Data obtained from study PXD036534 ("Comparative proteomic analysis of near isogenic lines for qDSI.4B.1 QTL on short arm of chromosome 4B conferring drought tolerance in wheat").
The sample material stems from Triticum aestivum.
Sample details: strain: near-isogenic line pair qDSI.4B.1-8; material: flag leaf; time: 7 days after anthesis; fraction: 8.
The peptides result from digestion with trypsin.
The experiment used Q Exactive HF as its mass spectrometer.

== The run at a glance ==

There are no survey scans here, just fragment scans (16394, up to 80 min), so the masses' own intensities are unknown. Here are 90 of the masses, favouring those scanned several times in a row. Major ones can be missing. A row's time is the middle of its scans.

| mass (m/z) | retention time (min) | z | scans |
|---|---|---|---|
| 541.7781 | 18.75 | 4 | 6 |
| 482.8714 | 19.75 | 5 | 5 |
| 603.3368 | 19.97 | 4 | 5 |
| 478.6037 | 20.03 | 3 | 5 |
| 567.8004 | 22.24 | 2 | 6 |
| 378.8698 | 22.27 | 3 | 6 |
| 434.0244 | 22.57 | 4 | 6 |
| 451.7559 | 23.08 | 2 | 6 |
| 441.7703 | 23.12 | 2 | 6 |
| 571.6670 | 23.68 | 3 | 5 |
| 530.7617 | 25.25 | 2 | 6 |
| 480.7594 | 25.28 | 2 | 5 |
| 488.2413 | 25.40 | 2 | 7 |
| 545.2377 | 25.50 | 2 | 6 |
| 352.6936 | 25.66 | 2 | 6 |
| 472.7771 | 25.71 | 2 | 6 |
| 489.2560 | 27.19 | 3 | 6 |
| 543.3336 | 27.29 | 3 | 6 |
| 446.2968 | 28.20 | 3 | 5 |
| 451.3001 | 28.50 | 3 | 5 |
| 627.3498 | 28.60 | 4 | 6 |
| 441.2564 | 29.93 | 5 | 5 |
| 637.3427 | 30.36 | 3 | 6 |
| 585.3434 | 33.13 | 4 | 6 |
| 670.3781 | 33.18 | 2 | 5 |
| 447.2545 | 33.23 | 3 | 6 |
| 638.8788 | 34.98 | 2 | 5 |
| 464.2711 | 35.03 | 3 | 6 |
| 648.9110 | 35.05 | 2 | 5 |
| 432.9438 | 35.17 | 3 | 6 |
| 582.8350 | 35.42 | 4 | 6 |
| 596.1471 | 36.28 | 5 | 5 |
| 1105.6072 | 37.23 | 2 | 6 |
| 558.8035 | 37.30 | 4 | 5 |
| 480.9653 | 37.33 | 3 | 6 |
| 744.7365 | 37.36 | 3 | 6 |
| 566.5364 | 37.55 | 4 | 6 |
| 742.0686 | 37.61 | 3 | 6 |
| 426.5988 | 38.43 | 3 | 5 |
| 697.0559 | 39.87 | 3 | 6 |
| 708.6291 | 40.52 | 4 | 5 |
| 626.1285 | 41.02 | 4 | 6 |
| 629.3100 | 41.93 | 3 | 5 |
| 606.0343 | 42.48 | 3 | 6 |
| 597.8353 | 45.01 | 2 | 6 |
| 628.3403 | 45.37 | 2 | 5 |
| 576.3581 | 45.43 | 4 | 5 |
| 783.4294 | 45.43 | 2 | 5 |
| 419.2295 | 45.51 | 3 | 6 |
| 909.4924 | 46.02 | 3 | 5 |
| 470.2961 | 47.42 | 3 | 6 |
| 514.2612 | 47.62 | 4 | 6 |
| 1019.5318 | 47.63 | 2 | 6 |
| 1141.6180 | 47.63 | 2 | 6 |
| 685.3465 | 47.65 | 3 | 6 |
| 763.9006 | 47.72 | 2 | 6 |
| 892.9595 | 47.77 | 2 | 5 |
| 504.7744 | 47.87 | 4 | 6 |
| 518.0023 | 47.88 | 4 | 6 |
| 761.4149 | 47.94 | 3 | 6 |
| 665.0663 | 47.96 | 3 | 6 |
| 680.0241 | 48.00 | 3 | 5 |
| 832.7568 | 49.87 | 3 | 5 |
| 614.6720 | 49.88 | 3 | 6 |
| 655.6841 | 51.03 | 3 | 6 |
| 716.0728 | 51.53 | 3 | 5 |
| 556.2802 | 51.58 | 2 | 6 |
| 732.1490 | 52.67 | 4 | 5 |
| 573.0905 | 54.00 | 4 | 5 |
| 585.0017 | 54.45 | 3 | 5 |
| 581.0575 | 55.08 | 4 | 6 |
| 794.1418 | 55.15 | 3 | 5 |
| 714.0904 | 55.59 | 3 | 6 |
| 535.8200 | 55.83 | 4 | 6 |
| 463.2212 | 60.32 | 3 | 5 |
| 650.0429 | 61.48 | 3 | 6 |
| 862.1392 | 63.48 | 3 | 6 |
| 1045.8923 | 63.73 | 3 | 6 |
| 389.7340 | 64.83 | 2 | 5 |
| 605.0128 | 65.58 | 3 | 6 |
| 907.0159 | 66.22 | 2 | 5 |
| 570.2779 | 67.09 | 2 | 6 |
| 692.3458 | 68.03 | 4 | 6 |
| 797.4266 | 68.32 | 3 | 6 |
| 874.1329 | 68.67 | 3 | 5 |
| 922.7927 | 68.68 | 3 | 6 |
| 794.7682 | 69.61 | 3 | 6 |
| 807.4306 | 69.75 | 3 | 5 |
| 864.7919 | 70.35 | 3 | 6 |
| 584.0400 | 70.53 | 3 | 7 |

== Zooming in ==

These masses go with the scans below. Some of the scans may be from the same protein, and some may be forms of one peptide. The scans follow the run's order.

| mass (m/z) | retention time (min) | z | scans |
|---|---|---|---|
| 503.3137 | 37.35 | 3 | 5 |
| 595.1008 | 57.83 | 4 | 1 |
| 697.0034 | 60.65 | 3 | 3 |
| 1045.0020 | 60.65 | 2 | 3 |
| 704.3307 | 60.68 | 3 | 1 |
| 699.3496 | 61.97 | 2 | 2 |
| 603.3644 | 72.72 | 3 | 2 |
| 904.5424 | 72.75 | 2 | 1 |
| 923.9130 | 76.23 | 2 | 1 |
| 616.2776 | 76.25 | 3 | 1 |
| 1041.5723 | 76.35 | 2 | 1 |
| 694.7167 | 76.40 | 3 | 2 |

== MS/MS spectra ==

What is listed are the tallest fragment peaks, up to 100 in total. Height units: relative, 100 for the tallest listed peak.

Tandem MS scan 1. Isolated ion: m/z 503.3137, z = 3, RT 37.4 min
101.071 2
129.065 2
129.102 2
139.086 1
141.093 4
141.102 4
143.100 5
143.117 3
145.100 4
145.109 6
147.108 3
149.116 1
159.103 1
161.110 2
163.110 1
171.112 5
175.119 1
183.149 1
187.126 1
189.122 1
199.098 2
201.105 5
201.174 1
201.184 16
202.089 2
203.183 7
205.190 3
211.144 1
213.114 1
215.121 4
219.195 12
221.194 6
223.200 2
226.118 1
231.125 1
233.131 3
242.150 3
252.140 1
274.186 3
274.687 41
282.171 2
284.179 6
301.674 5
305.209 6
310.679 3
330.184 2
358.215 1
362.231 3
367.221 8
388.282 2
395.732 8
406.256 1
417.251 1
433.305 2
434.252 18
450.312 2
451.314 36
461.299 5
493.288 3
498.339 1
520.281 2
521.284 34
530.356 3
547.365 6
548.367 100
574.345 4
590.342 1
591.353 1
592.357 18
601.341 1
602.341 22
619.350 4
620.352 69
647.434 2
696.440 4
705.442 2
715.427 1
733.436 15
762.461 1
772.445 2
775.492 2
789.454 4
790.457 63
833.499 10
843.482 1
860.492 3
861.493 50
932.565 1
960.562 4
Marked peaks:
y1 +K(itraq8)	451.314
y2 +P	548.367
y2 2+	274.687
y3 +V	647.434
y5 +GA	775.492
b1 +(itraq8)-E	434.252
b2 +S	521.284
b3 +V	620.352
b4 +I	733.436
b5 +G	790.457
b6 +A	861.493
b7 +V	960.562
y1-H2O	433.305
y2-H2O	530.356
b3-H2O	602.341
b4-H2O	715.427
b5-H2O	772.445
b6-H2O	843.482
a1	406.256
a2	493.288
a3	592.357
a4	705.442
a5	762.461
a6	833.499
a7	932.565
int(GA-CO)	101.071
int(GA)	129.065
int(IG-CO)	143.117
int(IG)	171.112
int(IGA)	242.150
whole tag	305.209
Sequence: (itraq8)-ESVIGAVPK(itraq8) - 99%

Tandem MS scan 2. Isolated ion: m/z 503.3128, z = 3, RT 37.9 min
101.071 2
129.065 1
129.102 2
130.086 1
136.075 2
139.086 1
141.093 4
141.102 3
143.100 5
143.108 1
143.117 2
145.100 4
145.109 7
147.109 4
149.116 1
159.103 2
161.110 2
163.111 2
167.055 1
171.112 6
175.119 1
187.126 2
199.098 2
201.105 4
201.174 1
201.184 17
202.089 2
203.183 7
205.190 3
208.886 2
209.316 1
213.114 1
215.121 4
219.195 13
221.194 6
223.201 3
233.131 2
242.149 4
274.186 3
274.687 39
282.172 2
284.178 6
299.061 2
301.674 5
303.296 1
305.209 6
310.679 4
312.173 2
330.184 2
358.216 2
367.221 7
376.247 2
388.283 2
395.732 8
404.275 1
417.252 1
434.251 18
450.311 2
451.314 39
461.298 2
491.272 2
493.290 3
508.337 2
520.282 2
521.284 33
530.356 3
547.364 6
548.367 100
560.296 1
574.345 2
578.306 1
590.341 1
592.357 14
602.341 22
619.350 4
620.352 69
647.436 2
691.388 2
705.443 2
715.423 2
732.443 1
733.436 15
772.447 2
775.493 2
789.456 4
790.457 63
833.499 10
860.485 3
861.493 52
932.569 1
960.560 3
Same precursor as scan 1. The peaks in common include scan 1's b5, b6, b7, y1, y2, y2 2+, y3 and y5.
Marked peaks:
y1 +K(itraq8)	451.314
y2 +P	548.367
y2 2+	274.687
y3 +V	647.436
y5 +GA	775.493
b1 +(itraq8)-E	434.251
b2 +S	521.284
b3 +V	620.352
b4 +I	733.436
b5 +G	790.457
b6 +A	861.493
b7 +V	960.560
y2-H2O	530.356
b3-H2O	602.341
b4-H2O	715.423
b5-H2O	772.447
a2	493.290
a3	592.357
a4	705.443
a6	833.499
a7	932.569
int(GA-CO)	101.071
int(GA)	129.065
int(IG-CO)	143.117
int(IG)	171.112
int(IGA)	242.149
whole tag	305.209
Sequence: (itraq8)-ESVIGAVPK(itraq8) - 99%

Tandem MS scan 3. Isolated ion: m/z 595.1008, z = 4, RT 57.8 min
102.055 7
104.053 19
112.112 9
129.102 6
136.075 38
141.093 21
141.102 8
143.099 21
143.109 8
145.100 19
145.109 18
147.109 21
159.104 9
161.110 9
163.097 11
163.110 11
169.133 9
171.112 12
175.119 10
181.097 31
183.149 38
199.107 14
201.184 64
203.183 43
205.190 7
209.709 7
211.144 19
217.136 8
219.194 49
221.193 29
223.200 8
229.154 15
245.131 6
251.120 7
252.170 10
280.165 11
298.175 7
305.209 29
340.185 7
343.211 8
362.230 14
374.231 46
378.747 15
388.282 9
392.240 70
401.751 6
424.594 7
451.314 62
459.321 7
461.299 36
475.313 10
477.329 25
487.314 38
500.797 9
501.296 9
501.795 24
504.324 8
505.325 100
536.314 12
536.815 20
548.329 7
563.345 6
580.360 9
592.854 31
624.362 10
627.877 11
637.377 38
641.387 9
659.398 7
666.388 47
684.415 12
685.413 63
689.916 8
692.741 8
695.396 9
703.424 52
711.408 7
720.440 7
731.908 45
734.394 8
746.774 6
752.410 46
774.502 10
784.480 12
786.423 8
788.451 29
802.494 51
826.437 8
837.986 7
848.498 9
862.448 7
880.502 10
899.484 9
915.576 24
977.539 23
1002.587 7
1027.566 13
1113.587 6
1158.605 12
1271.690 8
Marked peaks:
y1 +K(itraq8)	451.314
y2 +E	580.360
y3 +G	637.377
y4 +D	752.410
y5 2+ +K(itraq8)	592.854
y6 2+ +F	666.388
y7 2+ +M	731.908
y8 2+ +L	788.451
y9 2+ +V	837.986
b1 +(itraq8)-S	392.240
b2 +I	505.325
b4 +PT	703.424
b5 +V	802.494
b6 +L	915.576
y4-H2O	734.394
b2-H2O	487.314
b4-H2O	685.413
b5-H2O	784.480
a2	477.329
a5	774.502
int(PT-CO)	171.112
int(PT-H2O)	181.097
int(IP-CO)	183.149
int(PT)	199.107
int(IP)	211.144
int(LM-CO)	217.136
int(LM)	245.131
int(PTV-H2O)	280.165
int(PTV)	298.175
int(K(itraq8)D)	548.329
int(FK(itraq8)D)	695.396
int(MFK(itraq8))	711.408
int(MFK(itraq8)D)	826.437
immonium E	102.055
immonium M	104.053
whole tag	305.209
Sequence: (itraq8)-SIPTVLMFK(itraq8)DGEK(itraq8) - 99%

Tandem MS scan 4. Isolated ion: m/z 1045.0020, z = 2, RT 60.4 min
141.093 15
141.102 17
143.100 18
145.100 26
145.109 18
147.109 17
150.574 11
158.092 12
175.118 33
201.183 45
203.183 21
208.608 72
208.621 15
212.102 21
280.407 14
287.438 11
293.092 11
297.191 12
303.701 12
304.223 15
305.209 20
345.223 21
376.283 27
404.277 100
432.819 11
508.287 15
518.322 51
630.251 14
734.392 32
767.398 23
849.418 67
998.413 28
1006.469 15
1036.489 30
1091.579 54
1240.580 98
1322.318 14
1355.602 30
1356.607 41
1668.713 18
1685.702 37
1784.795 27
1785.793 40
Marked peaks:
y1 +R	175.118
y3 +GI	345.223
y4 +Y	508.287
y7 +AST	767.398
y10 +PNI	1091.579
y11 +C(mmts)	1240.580
y12 +D	1355.602
y15 +NTD	1685.702
b1 +(itraq8)-V	404.277
b2 +N	518.322
b4 +TD	734.392
b5 +D	849.418
b6 +C(mmts)	998.413
y1-NH3	158.092
y15-NH3	1668.713
b14-NH3	1784.795
a1	376.283
precursor-NH3 2+	1036.489
int(PN)	212.102
whole tag	305.209
y12 13C	1356.607
b14-NH3 13C	1785.793
Sequence: (itraq8)-VNTDDC(mmts)PNIASTYGIR - 99%

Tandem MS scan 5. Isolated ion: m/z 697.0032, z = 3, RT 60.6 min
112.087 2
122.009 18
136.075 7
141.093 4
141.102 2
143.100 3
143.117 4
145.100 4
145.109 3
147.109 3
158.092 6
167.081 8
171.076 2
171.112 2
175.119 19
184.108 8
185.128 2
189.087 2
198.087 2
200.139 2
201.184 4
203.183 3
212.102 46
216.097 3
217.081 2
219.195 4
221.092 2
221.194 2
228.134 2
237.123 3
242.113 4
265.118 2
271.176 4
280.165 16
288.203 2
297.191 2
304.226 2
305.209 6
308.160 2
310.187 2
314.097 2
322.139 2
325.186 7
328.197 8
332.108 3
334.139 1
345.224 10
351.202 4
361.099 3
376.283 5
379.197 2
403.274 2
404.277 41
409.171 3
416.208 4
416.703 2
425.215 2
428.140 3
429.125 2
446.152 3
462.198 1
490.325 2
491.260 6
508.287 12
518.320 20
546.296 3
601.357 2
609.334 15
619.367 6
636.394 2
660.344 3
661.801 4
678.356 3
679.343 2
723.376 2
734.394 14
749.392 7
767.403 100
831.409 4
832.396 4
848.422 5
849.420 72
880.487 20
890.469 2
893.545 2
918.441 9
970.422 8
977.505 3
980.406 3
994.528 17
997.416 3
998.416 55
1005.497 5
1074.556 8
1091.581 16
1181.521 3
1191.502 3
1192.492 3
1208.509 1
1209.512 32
The same neutral mass as scan 4, at another charge and at about the same time. The peaks in common include scan 4's b4, b5, b6, y1, y3, y4, y7 and y10.
Marked peaks:
y1 +R	175.119
y2 +I	288.203
y3 +G	345.224
y4 +Y	508.287
y5 +T	609.334
y7 +AS	767.403
y8 +I	880.487
y9 +N	994.528
y10 +P	1091.581
y10 2+	546.296
b1 +(itraq8)-V	404.277
b2 +N	518.320
b3 +T	619.367
b4 +D	734.394
b5 +D	849.420
b6 +C(mmts)	998.416
b8 +PN	1209.512
y1-NH3	158.092
y2-NH3	271.176
y3-NH3	328.197
y4-NH3	491.260
y6-H2O	678.356
y6-NH3	679.343
y7-H2O	749.392
y9-NH3	977.505
y10-NH3	1074.556
b3-H2O	601.357
b5-H2O	831.409
b5-NH3	832.396
b6-H2O	980.406
b8-H2O	1191.502
b8-NH3	1192.492
a1	376.283
a2	490.325
a6	970.422
a8	1181.521
int(GI-CO)	143.117
int(ST-H2O)	171.076
int(GI)	171.112
int(PN-CO)	184.108
int(IA)	185.128
int(ST)	189.087
int(NT-H2O)	198.087
int(NI-CO)	200.139
int(PN)	212.102
int(NT)	216.097
int(TD)	217.081
int(YG)	221.092
int(NI)	228.134
int(TY-CO)	237.123
int(TY)	265.118
int(TDD-H2O)	314.097
int(TYG)	322.139
int(PNI)	325.186
int(TDD)	332.108
int(C(mmts)PN)	361.099
int(STYG)	409.171
int(NTDD)	446.152
immonium R-NH3	112.087
immonium Y	136.075
whole tag	305.209
Sequence: (itraq8)-VNTDDC(mmts)PNIASTYGIR - 99%

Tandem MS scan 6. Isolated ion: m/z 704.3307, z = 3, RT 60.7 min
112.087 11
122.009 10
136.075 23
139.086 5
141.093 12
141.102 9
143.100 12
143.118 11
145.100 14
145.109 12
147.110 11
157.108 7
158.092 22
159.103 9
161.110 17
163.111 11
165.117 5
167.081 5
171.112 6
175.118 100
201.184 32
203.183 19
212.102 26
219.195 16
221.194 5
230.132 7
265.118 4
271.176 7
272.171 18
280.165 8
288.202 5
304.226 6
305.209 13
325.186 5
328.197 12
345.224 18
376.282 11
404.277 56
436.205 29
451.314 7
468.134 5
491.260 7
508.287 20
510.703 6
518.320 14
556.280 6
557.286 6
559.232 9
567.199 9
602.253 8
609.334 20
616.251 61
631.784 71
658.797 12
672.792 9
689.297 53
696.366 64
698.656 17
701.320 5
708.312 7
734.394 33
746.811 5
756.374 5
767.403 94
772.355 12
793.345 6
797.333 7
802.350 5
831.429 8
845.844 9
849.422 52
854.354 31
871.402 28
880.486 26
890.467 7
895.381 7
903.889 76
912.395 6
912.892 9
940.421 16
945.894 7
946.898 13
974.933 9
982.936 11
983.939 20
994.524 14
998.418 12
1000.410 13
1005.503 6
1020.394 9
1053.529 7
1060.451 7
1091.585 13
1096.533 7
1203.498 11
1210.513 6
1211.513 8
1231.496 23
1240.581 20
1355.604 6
Relative to scan 4, this peptide measures about 21.98 Da heavier. Recurring here: scan 4's b2, b4, y1, y3, y4, y7, y10 and y11. Shifted by that mass: that scan's b5 to 871.402, b6 to 1020.394.
Marked peaks:
y1 +R	175.118
y2 +I	288.202
y3 +G	345.224
y4 +Y	508.287
y5 +T	609.334
y6 +S	696.366
y7 +A	767.403
y8 +I	880.486
y9 +N	994.524
y10 +P	1091.585
y11 +C(mmts)	1240.581
y12 2+ +D(na)	689.297
y13 2+ +D	746.811
y14 2+ +T	797.333
y15 2+ +N	854.354
b1 +(itraq8)-V	404.277
b2 +N	518.320
b4 +TD	734.394
b5 +D(na)	871.402
b6 +C(mmts)	1020.394
b8 +PN	1231.496
y1-H2O	157.108
y1-NH3	158.092
y2-NH3	271.176
y3-NH3	328.197
y4-NH3	491.260
y15-NH3 2+	845.844
a1	376.282
a8	1203.498
precursor-NH3 3+	698.656
int(GI-CO)	143.118
int(GI)	171.112
int(PN)	212.102
int(TY)	265.118
int(PNI)	325.186
int(NTDD(na))	468.134
immonium R-NH3	112.087
immonium Y	136.075
whole tag	305.209
Sequence: (itraq8)-VNTDDC(mmts)PNIASTYGIR with a sodium ion in place of a proton (+21.982 Da) (unlocalised) - 90%

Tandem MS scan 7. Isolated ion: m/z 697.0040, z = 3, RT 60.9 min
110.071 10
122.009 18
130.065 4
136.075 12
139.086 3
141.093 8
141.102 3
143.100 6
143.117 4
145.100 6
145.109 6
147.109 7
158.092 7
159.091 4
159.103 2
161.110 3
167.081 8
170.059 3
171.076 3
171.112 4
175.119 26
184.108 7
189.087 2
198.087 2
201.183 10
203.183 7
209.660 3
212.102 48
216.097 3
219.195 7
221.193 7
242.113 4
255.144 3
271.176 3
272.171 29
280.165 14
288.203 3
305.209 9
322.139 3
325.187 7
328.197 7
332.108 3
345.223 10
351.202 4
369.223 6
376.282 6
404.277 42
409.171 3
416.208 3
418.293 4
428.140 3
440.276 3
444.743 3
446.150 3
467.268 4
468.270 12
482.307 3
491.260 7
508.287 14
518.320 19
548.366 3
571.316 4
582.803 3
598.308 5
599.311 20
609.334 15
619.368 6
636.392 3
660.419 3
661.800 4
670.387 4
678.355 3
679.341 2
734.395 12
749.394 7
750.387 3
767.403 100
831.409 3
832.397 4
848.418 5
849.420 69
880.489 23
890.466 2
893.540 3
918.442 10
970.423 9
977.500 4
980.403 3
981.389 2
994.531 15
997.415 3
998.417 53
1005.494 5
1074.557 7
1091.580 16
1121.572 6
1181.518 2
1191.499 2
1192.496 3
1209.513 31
Same neutral mass as scan 4, in a different charge state. Shared peaks include that scan's b4, b5, b6, y1, y3, y4, y7 and y10.
Marked peaks:
y1 +R	175.119
y2 +I	288.203
y3 +G	345.223
y4 +Y	508.287
y5 +T	609.334
y7 +AS	767.403
y8 +I	880.489
y9 +N	994.531
y10 +P	1091.580
b1 +(itraq8)-V	404.277
b2 +N	518.320
b3 +T	619.368
b4 +D	734.395
b5 +D	849.420
b6 +C(mmts)	998.417
b8 +PN	1209.513
y1-NH3	158.092
y2-NH3	271.176
y3-NH3	328.197
y4-NH3	491.260
y6-H2O	678.355
y6-NH3	679.341
y7-H2O	749.394
y9-NH3	977.500
y10-NH3	1074.557
b5-H2O	831.409
b5-NH3	832.397
b6-H2O	980.403
b6-NH3	981.389
b8-H2O	1191.499
b8-NH3	1192.496
a1	376.282
a6	970.423
a8	1181.518
int(GI-CO)	143.117
int(ST-H2O)	171.076
int(GI)	171.112
int(PN-CO)	184.108
int(ST)	189.087
int(NT-H2O)	198.087
int(PN)	212.102
int(NT)	216.097
int(TYG)	322.139
int(PNI)	325.187
int(TDD)	332.108
int(STYG)	409.171
int(NTDD)	446.150
immonium Y	136.075
whole tag	305.209
Sequence: (itraq8)-VNTDDC(mmts)PNIASTYGIR - 99%

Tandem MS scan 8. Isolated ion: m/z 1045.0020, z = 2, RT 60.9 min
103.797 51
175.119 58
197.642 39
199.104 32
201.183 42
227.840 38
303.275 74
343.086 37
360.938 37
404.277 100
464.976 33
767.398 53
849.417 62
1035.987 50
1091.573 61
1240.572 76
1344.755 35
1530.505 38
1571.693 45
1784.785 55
Same precursor as scan 4. Recurring here: that scan's b1, b5, y1, y7, y10 and y11.
Marked peaks:
y1 +R	175.119
y7	767.398
y10 +PNI	1091.573
y11 +C(mmts)	1240.572
b1 +(itraq8)-V	404.277
b5	849.417
precursor-H2O 2+	1035.987
Sequence: (itraq8)-VNTDDC(mmts)PNIASTYGIR - 90%

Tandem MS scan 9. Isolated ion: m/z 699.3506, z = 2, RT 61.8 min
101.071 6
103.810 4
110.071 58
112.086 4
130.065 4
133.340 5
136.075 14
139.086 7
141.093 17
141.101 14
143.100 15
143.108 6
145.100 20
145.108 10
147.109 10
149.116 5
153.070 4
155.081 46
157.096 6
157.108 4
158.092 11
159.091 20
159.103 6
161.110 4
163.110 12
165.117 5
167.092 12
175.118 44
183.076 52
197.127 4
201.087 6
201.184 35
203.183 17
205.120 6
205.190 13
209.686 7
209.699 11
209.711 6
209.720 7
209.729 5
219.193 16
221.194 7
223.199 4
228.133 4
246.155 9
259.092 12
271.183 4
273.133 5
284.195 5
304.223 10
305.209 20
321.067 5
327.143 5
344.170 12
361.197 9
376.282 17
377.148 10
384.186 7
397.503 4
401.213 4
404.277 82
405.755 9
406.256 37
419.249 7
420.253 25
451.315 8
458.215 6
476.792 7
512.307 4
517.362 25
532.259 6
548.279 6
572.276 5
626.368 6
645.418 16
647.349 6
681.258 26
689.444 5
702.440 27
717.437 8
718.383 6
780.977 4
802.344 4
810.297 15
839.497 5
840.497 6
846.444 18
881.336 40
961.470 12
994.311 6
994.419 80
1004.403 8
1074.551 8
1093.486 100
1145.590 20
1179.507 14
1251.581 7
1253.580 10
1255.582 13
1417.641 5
Marked peaks:
y1 +R	175.118
y2 +W	361.197
y4 +GN	532.259
y5 +C(mmts)	681.258
y6 +E	810.297
y7 +A	881.336
y8 +I	994.419
b1 +(itraq8)-V	404.277
b2 +I	517.362
b4 +AE	717.437
y1-H2O	157.108
y1-NH3	158.092
y2-NH3	344.170
y3-NH3	458.215
a1	376.282
a4	689.444
int(C(mmts)GN)	321.067
immonium R-NH3	112.086
immonium W	159.091
whole tag	305.209
Sequence: (itraq8)-VIAEC(mmts)GNWR - 99%

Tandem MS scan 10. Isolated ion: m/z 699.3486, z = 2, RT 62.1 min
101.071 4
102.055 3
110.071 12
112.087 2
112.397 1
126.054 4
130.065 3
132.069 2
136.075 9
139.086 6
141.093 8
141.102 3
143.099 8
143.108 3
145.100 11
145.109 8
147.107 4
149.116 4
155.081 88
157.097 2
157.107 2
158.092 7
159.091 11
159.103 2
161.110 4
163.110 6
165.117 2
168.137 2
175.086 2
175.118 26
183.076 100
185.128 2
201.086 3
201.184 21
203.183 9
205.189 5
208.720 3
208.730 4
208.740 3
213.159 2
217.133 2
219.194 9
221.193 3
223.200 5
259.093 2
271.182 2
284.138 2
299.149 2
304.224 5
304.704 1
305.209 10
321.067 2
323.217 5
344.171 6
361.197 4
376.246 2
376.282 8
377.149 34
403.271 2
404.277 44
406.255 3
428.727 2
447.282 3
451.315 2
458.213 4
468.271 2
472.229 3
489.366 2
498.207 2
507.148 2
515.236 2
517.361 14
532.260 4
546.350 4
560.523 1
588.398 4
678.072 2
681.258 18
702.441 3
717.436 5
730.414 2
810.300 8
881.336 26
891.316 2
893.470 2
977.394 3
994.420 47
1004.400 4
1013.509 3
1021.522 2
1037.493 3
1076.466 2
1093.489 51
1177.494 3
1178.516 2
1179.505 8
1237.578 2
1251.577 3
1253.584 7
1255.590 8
The same precursor as scan 9 and at about the same time. Shared peaks include scan 9's b4, y1, y2, y4, y5, y6, y7 and y8.
Marked peaks:
y1 +R	175.118
y2 +W	361.197
y4 +GN	532.260
y5 +C(mmts)	681.258
y6 +E	810.300
y7 +A	881.336
y8 +I	994.420
b1 +(itraq8)-V	404.277
b2 +I	517.361
b3 +A	588.398
b4 +E	717.436
b7 +C(mmts)GN	1037.493
y1-H2O	157.107
y1-NH3	158.092
y2-NH3	344.171
y3-NH3	458.213
y4-NH3	515.236
y8-NH3	977.394
a1	376.282
a2	489.366
int(C(mmts)GN)	321.067
int(C(mmts)GNW)	507.148
immonium E	102.055
immonium R-NH3	112.087
immonium W	159.091
whole tag	305.209
Sequence: (itraq8)-VIAEC(mmts)GNWR - 99%

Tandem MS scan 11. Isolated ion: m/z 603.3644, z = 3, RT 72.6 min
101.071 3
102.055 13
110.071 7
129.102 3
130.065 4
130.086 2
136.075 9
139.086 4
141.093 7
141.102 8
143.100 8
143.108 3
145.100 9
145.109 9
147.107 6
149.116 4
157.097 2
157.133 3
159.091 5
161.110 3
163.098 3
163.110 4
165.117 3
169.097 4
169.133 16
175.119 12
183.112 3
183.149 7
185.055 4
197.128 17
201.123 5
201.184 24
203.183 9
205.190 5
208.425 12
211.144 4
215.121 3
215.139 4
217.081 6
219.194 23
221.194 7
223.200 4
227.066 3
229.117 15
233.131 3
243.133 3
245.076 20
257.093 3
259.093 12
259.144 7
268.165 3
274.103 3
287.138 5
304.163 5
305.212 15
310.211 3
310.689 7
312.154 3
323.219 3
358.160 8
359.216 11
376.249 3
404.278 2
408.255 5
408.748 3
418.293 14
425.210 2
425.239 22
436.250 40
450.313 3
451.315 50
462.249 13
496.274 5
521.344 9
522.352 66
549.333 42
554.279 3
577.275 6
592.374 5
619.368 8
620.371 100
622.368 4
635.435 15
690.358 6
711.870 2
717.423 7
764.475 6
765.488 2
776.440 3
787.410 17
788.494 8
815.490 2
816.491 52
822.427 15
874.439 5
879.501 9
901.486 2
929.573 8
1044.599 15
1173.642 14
Marked peaks:
y1 +K(itraq8)	451.315
y2 +A	522.352
y3 +L	635.435
y4 +E	764.475
y5 +D	879.501
b1 +(itraq8)-M	436.250
b2 +I	549.333
b3 +A	620.371
b4 +P	717.423
b5 +V	816.491
b6 +I	929.573
b7 +D	1044.599
b8 +E	1173.642
a1	408.255
a3	592.374
a5	788.494
int(AP-CO)	141.102
int(AP)	169.097
int(PV-CO)	169.133
int(PV)	197.128
int(ID-CO)	201.123
int(EL-CO)	215.139
int(DE-CO)	217.081
int(DE-H2O)	227.066
int(ID)	229.117
int(EL)	243.133
int(DE)	245.076
int(APV)	268.165
int(PVI)	310.211
int(IDE)	358.160
int(PVID)	425.239
int(PVIDE)	554.279
immonium E	102.055
whole tag	305.212
Sequence: (itraq8)-MIAPVIDELAK(itraq8) - 99%

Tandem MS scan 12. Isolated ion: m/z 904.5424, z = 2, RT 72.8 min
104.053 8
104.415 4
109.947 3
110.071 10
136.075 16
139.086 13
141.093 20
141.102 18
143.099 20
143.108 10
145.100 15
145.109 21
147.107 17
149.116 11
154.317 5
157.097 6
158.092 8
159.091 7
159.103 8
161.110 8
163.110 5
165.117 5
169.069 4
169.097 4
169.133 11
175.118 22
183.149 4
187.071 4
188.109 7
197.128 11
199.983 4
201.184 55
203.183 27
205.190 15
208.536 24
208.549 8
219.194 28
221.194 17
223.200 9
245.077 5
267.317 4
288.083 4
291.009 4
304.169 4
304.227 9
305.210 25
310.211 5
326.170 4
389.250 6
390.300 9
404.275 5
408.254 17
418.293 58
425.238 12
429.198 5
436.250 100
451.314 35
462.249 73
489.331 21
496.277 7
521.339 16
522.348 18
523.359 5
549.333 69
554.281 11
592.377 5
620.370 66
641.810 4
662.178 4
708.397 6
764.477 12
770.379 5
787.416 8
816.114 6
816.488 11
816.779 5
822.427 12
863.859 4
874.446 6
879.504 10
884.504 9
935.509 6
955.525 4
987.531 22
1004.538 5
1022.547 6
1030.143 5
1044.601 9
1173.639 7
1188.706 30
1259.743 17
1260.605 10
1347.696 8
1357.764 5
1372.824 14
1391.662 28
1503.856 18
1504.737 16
The same neutral mass as scan 11, at another charge and at about the same time. Recurring here: that scan's b3, b5, b7, b8, y1, y2, y4 and y5.
Marked peaks:
y1 +K(itraq8)	451.314
y2 +A	522.348
y4 +EL	764.477
y5 +D	879.504
y8 +PVI	1188.706
y9 +A	1259.743
y10 +I	1372.824
b1 +(itraq8)-M	436.250
b2 +I	549.333
b3 +A	620.370
b5 +PV	816.488
b7 +ID	1044.601
b8 +E	1173.639
b10 +LA	1357.764
a1	408.254
a2	521.339
a3	592.377
int(PVI)	310.211
int(PVID)	425.238
int(DELA)	429.198
int(PVIDE)	554.281
immonium M	104.053
whole tag	305.210
Sequence: (itraq8)-MIAPVIDELAK(itraq8) - 99%
Another precursor seems to contribute: (itraq8)-LMTGDLSPLDGMVR/2 at m/z 904.98, with y1 175.118, y4 462.249, b5 822.427, b6 935.509, b7 1022.547, b10 1347.696, y13 1391.662

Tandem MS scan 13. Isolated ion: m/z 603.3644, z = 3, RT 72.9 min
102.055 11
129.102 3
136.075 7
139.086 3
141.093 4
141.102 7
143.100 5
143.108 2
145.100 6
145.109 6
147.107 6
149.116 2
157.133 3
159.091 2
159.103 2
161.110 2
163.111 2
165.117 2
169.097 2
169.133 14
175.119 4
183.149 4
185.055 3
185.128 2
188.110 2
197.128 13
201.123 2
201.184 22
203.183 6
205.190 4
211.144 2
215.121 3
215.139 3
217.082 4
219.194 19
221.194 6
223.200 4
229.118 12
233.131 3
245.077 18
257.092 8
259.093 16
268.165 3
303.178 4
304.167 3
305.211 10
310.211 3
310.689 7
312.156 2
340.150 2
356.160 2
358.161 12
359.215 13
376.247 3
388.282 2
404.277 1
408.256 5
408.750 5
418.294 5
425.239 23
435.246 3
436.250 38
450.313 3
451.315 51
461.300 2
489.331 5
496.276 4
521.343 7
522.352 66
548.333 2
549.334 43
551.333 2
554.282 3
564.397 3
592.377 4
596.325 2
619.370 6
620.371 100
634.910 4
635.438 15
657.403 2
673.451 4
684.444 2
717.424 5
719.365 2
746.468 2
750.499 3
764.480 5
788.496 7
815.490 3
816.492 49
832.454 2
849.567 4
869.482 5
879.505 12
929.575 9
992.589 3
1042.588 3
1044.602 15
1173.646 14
Same precursor as scan 11 and at about the same time. Recurring here: that scan's b6, b7, b8, y1, y2, y3, y4 and y5.
Marked peaks:
y1 +K(itraq8)	451.315
y2 +A	522.352
y3 +L	635.438
y4 +E	764.480
y5 +D	879.505
y6 +I	992.589
b1 +(itraq8)-M	436.250
b2 +I	549.334
b3 +A	620.371
b4 +P	717.424
b5 +V	816.492
b6 +I	929.575
b7 +D	1044.602
b8 +E	1173.646
y4-H2O	746.468
a1	408.256
a2	521.343
a3	592.377
a5	788.496
int(AP-CO)	141.102
int(IA-CO)	157.133
int(AP)	169.097
int(PV-CO)	169.133
int(IA)	185.128
int(PV)	197.128
int(ID-CO)	201.123
int(DE-CO)	217.082
int(ID)	229.118
int(DE)	245.077
int(APV)	268.165
int(PVI)	310.211
int(IDE-H2O)	340.150
int(IDE)	358.161
int(PVID)	425.239
int(PVIDE)	554.282
immonium E	102.055
whole tag	305.211
Sequence: (itraq8)-MIAPVIDELAK(itraq8) - 99%

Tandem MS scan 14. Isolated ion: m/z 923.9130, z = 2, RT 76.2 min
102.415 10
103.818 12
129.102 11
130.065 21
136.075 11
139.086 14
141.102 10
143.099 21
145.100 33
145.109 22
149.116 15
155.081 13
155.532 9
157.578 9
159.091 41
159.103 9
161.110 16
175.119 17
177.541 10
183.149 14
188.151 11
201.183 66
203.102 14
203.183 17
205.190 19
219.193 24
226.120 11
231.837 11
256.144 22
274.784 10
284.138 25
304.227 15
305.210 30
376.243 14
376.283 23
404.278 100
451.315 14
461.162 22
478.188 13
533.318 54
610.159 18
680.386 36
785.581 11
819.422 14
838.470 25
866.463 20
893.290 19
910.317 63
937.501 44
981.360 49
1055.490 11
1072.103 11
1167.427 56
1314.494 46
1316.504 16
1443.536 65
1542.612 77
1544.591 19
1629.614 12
Marked peaks:
y1 +R	175.119
y4 +GPC(mmts)	478.188
y7 +PWC(mmts)	910.317
y9 +WA	1167.427
y10 +F	1314.494
y11 +E	1443.536
b1 +(itraq8)-V	404.278
b2 +E	533.318
b3 +F	680.386
b4 +W	866.463
b5 +A	937.501
y4-NH3	461.162
y5-NH3	610.159
y7-NH3	893.290
a1	376.283
a4	838.470
int(GP)	155.081
int(PW-CO)	256.144
int(PW)	284.138
immonium W	159.091
whole tag	305.210
Sequence: (itraq8)-VEFWAPWC(mmts)GPC(mmts)R - 99%

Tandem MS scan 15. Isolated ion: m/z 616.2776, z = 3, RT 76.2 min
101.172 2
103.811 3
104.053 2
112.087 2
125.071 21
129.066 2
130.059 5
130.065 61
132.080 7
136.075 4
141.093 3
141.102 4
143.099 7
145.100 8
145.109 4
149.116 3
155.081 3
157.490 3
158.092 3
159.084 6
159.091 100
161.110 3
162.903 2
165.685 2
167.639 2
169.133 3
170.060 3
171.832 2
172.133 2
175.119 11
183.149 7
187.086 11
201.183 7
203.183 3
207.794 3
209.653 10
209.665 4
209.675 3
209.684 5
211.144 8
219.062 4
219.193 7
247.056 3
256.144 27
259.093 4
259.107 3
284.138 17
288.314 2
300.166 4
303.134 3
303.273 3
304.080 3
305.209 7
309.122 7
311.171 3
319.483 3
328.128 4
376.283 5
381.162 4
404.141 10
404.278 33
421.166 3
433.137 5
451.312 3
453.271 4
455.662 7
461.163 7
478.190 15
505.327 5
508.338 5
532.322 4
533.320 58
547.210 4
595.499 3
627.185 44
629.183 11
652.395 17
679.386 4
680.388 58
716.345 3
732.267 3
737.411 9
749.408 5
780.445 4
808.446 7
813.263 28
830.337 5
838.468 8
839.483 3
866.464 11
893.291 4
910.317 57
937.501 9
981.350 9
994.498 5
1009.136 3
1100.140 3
The same neutral mass as scan 14, at another charge and at about the same time. Shared peaks include scan 14's b1, b2, b3, b4, b5, y1, y4 and y7.
Marked peaks:
y1 +R	175.119
y3 +PC(mmts)	421.166
y4 +G	478.190
y5 +C(mmts)	627.185
y6 +W	813.263
y7 +P	910.317
y7 2+	455.662
y8 +A	981.350
b1 +(itraq8)-V	404.278
b2 +E	533.320
b3 +F	680.388
b4 +W	866.464
b5 +A	937.501
y1-NH3	158.092
y3-NH3	404.141
y4-NH3	461.163
y7-NH3	893.291
a1	376.283
a2	505.327
a3	652.395
a4	838.468
int(GP)	155.081
int(PC(mmts)-CO)	219.062
int(PC(mmts))	247.056
int(PW-CO)	256.144
int(PW)	284.138
int(PWC(mmts))	433.137
immonium R-NH3	112.087
immonium W	159.091
whole tag	305.209
Sequence: (itraq8)-VEFWAPWC(mmts)GPC(mmts)R - 99%

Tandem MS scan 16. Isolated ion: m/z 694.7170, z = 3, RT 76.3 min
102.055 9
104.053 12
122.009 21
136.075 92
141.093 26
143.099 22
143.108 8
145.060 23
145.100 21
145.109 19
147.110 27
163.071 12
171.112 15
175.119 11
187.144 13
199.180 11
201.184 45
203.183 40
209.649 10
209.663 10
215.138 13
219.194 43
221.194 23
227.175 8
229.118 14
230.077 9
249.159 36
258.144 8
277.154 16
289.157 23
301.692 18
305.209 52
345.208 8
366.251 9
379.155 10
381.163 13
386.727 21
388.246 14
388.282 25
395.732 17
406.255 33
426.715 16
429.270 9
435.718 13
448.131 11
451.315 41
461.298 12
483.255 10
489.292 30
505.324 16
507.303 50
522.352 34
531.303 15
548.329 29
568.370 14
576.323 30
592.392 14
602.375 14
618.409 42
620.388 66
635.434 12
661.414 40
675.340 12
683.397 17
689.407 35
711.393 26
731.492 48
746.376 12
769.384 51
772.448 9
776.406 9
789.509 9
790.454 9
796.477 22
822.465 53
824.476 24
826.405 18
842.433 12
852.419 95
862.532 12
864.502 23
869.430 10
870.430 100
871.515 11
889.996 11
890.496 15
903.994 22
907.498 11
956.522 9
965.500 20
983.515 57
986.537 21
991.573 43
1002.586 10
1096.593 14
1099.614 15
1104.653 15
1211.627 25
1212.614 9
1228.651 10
Marked peaks:
y2 +GS	163.071
y5 +K(itraq8)YI	871.515
y6 +D	986.537
y7 +I	1099.614
b1 +(itraq8)-T	406.255
b2 +T	507.303
b3 +L	620.388
b4 +C(mmts)	769.384
b5 +T	870.430
b6 +I	983.515
b7 +I	1096.593
b8 +D	1211.627
b9 2+ +K(itraq8)	822.465
b10 2+ +Y	903.994
y2-H2O	145.060
y3-H2O	258.144
b2-H2O	489.292
b3-H2O	602.375
b5-H2O	852.419
b6-H2O	965.500
a3	592.392
a5	842.433
int(IDK(itraq8))	661.414
int(DK(itraq8)Y)	711.393
int(IDK(itraq8)Y)	824.476
immonium Y	136.075
whole tag	305.209
Sequence: (itraq8)-TTLC(mmts)TIIDK(itraq8)YIGS - 99%

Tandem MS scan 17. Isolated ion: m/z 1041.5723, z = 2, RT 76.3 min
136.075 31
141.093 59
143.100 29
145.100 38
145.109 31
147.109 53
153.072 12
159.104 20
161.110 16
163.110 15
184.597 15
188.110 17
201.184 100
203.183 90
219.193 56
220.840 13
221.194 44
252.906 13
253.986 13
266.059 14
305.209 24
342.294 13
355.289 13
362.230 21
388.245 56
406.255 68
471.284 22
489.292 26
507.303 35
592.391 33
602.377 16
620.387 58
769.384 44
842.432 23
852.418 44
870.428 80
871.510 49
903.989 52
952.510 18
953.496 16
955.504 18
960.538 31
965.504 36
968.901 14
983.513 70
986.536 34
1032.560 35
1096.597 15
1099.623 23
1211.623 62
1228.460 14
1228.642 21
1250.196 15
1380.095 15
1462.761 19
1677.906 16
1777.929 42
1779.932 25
The same neutral mass as scan 16, at another charge and at about the same time. Recurring here: scan 16's b5, b6, b7, b8, b10 2+, y5, y6 and y7.
Marked peaks:
y5	871.510
y6 +D	986.536
y7 +I	1099.623
y10 +C(mmts)TI	1462.761
b1 +(itraq8)-T	406.255
b2 +T	507.303
b3 +L	620.387
b4 +C(mmts)	769.384
b5 +T	870.428
b6 +I	983.513
b7 +I	1096.597
b8 +D	1211.623
b10 2+ +K(itraq8)Y	903.989
b11 2+ +I	960.538
b2-H2O	489.292
b3-H2O	602.377
b5-H2O	852.418
b6-H2O	965.504
a3	592.391
a5	842.432
precursor-H2O 2+	1032.560
immonium Y	136.075
whole tag	305.209
Sequence: (itraq8)-TTLC(mmts)TIIDK(itraq8)YIGS - 99%

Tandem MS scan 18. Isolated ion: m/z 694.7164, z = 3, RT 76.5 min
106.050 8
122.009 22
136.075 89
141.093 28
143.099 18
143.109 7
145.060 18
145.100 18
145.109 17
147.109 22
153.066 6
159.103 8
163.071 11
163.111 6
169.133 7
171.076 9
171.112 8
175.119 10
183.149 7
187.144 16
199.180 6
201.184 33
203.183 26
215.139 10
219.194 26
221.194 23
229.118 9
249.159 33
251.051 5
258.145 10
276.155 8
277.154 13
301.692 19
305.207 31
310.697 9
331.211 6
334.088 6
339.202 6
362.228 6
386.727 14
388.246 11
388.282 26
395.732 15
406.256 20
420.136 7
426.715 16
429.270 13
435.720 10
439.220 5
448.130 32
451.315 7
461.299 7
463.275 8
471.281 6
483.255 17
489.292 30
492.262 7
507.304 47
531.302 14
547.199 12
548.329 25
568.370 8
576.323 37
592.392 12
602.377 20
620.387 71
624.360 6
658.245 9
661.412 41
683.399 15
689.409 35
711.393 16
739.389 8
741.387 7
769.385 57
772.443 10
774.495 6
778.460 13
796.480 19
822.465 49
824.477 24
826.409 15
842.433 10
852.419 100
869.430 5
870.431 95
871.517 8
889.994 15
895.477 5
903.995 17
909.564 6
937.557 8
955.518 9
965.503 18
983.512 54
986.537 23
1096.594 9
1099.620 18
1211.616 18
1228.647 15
Same precursor as scan 16 and at about the same time. Recurring here: scan 16's b7, b8, b9 2+, b10 2+, y2, y5, y6 and y7.
Marked peaks:
y1 +S	106.050
y2 +G	163.071
y3 +I	276.155
y4 +Y	439.220
y5 +K(itraq8)	871.517
y6 +D	986.537
y7 +I	1099.620
b1 +(itraq8)-T	406.256
b2 +T	507.304
b3 +L	620.387
b4 +C(mmts)	769.385
b5 +T	870.431
b6 +I	983.512
b7 +I	1096.594
b8 +D	1211.616
b9 2+ +K(itraq8)	822.465
b10 2+ +Y	903.995
y2-H2O	145.060
y3-H2O	258.145
b2-H2O	489.292
b3-H2O	602.377
b5-H2O	852.419
b6-H2O	965.503
b10-NH3 2+	895.477
a3	592.392
a4	741.387
a5	842.433
a6	955.518
int(IG)	171.112
int(TL-CO)	187.144
int(TL)	215.139
int(ID)	229.118
int(YI-CO)	249.159
int(C(mmts)T)	251.051
int(YI)	277.154
int(DK(itraq8))	548.329
int(IDK(itraq8))	661.412
int(DK(itraq8)Y)	711.393
int(IIDK(itraq8))	774.495
int(IDK(itraq8)Y)	824.477
immonium Y	136.075
Sequence: (itraq8)-TTLC(mmts)TIIDK(itraq8)YIGS - 99%

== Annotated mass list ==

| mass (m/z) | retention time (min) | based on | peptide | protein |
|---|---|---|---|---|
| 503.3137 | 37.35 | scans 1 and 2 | (itraq8)-ESVIGAVPK(itraq8) | Thioredoxin M-type, chloroplastic (Q9ZP21) |
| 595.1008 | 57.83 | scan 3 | (itraq8)-SIPTVLMFK(itraq8)DGEK(itraq8) | Thioredoxin M-type, chloroplastic (Q9ZP21) |
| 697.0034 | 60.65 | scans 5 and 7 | (itraq8)-VNTDDC(mmts)PNIASTYGIR | Thioredoxin M-type, chloroplastic (Q9ZP21) |
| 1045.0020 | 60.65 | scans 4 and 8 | (itraq8)-VNTDDC(mmts)PNIASTYGIR | Thioredoxin M-type, chloroplastic (Q9ZP21) |
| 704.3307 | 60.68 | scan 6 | (itraq8)-VNTDDC(mmts)PNIASTYGIR + a sodium ion in place of a proton (+21.982 Da) (site open) | Thioredoxin M-type, chloroplastic (Q9ZP21) |
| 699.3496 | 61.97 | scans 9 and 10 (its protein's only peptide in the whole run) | (itraq8)-VIAEC(mmts)GNWR | NAD(P)H-quinone oxidoreductase subunit N, chloroplastic (A0A9R1FNS5) (rests on one peptide) |
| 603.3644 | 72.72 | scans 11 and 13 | (itraq8)-MIAPVIDELAK(itraq8) | Thioredoxin M-type, chloroplastic (Q9ZP21) |
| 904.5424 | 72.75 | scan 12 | (itraq8)-MIAPVIDELAK(itraq8) | Thioredoxin M-type, chloroplastic (Q9ZP21) |
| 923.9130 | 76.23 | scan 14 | (itraq8)-VEFWAPWC(mmts)GPC(mmts)R | Thioredoxin M-type, chloroplastic (Q9ZP21) |
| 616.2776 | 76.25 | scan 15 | (itraq8)-VEFWAPWC(mmts)GPC(mmts)R | Thioredoxin M-type, chloroplastic (Q9ZP21) |
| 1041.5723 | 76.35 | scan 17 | (itraq8)-TTLC(mmts)TIIDK(itraq8)YIGS | Thioredoxin M-type, chloroplastic (Q9ZP21) |
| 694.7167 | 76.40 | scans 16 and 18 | (itraq8)-TTLC(mmts)TIIDK(itraq8)YIGS | Thioredoxin M-type, chloroplastic (Q9ZP21) |

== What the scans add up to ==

- Scans 1, 2, 3, 4, 5, 6, 7, 8, 11, 12, 13, 14, 15, 16, 17 and 18: 6 peptides of Thioredoxin M-type, chloroplastic (Q9ZP21). These scans cover residues 91-113, 124-152 and 154-175 of its 175 residues.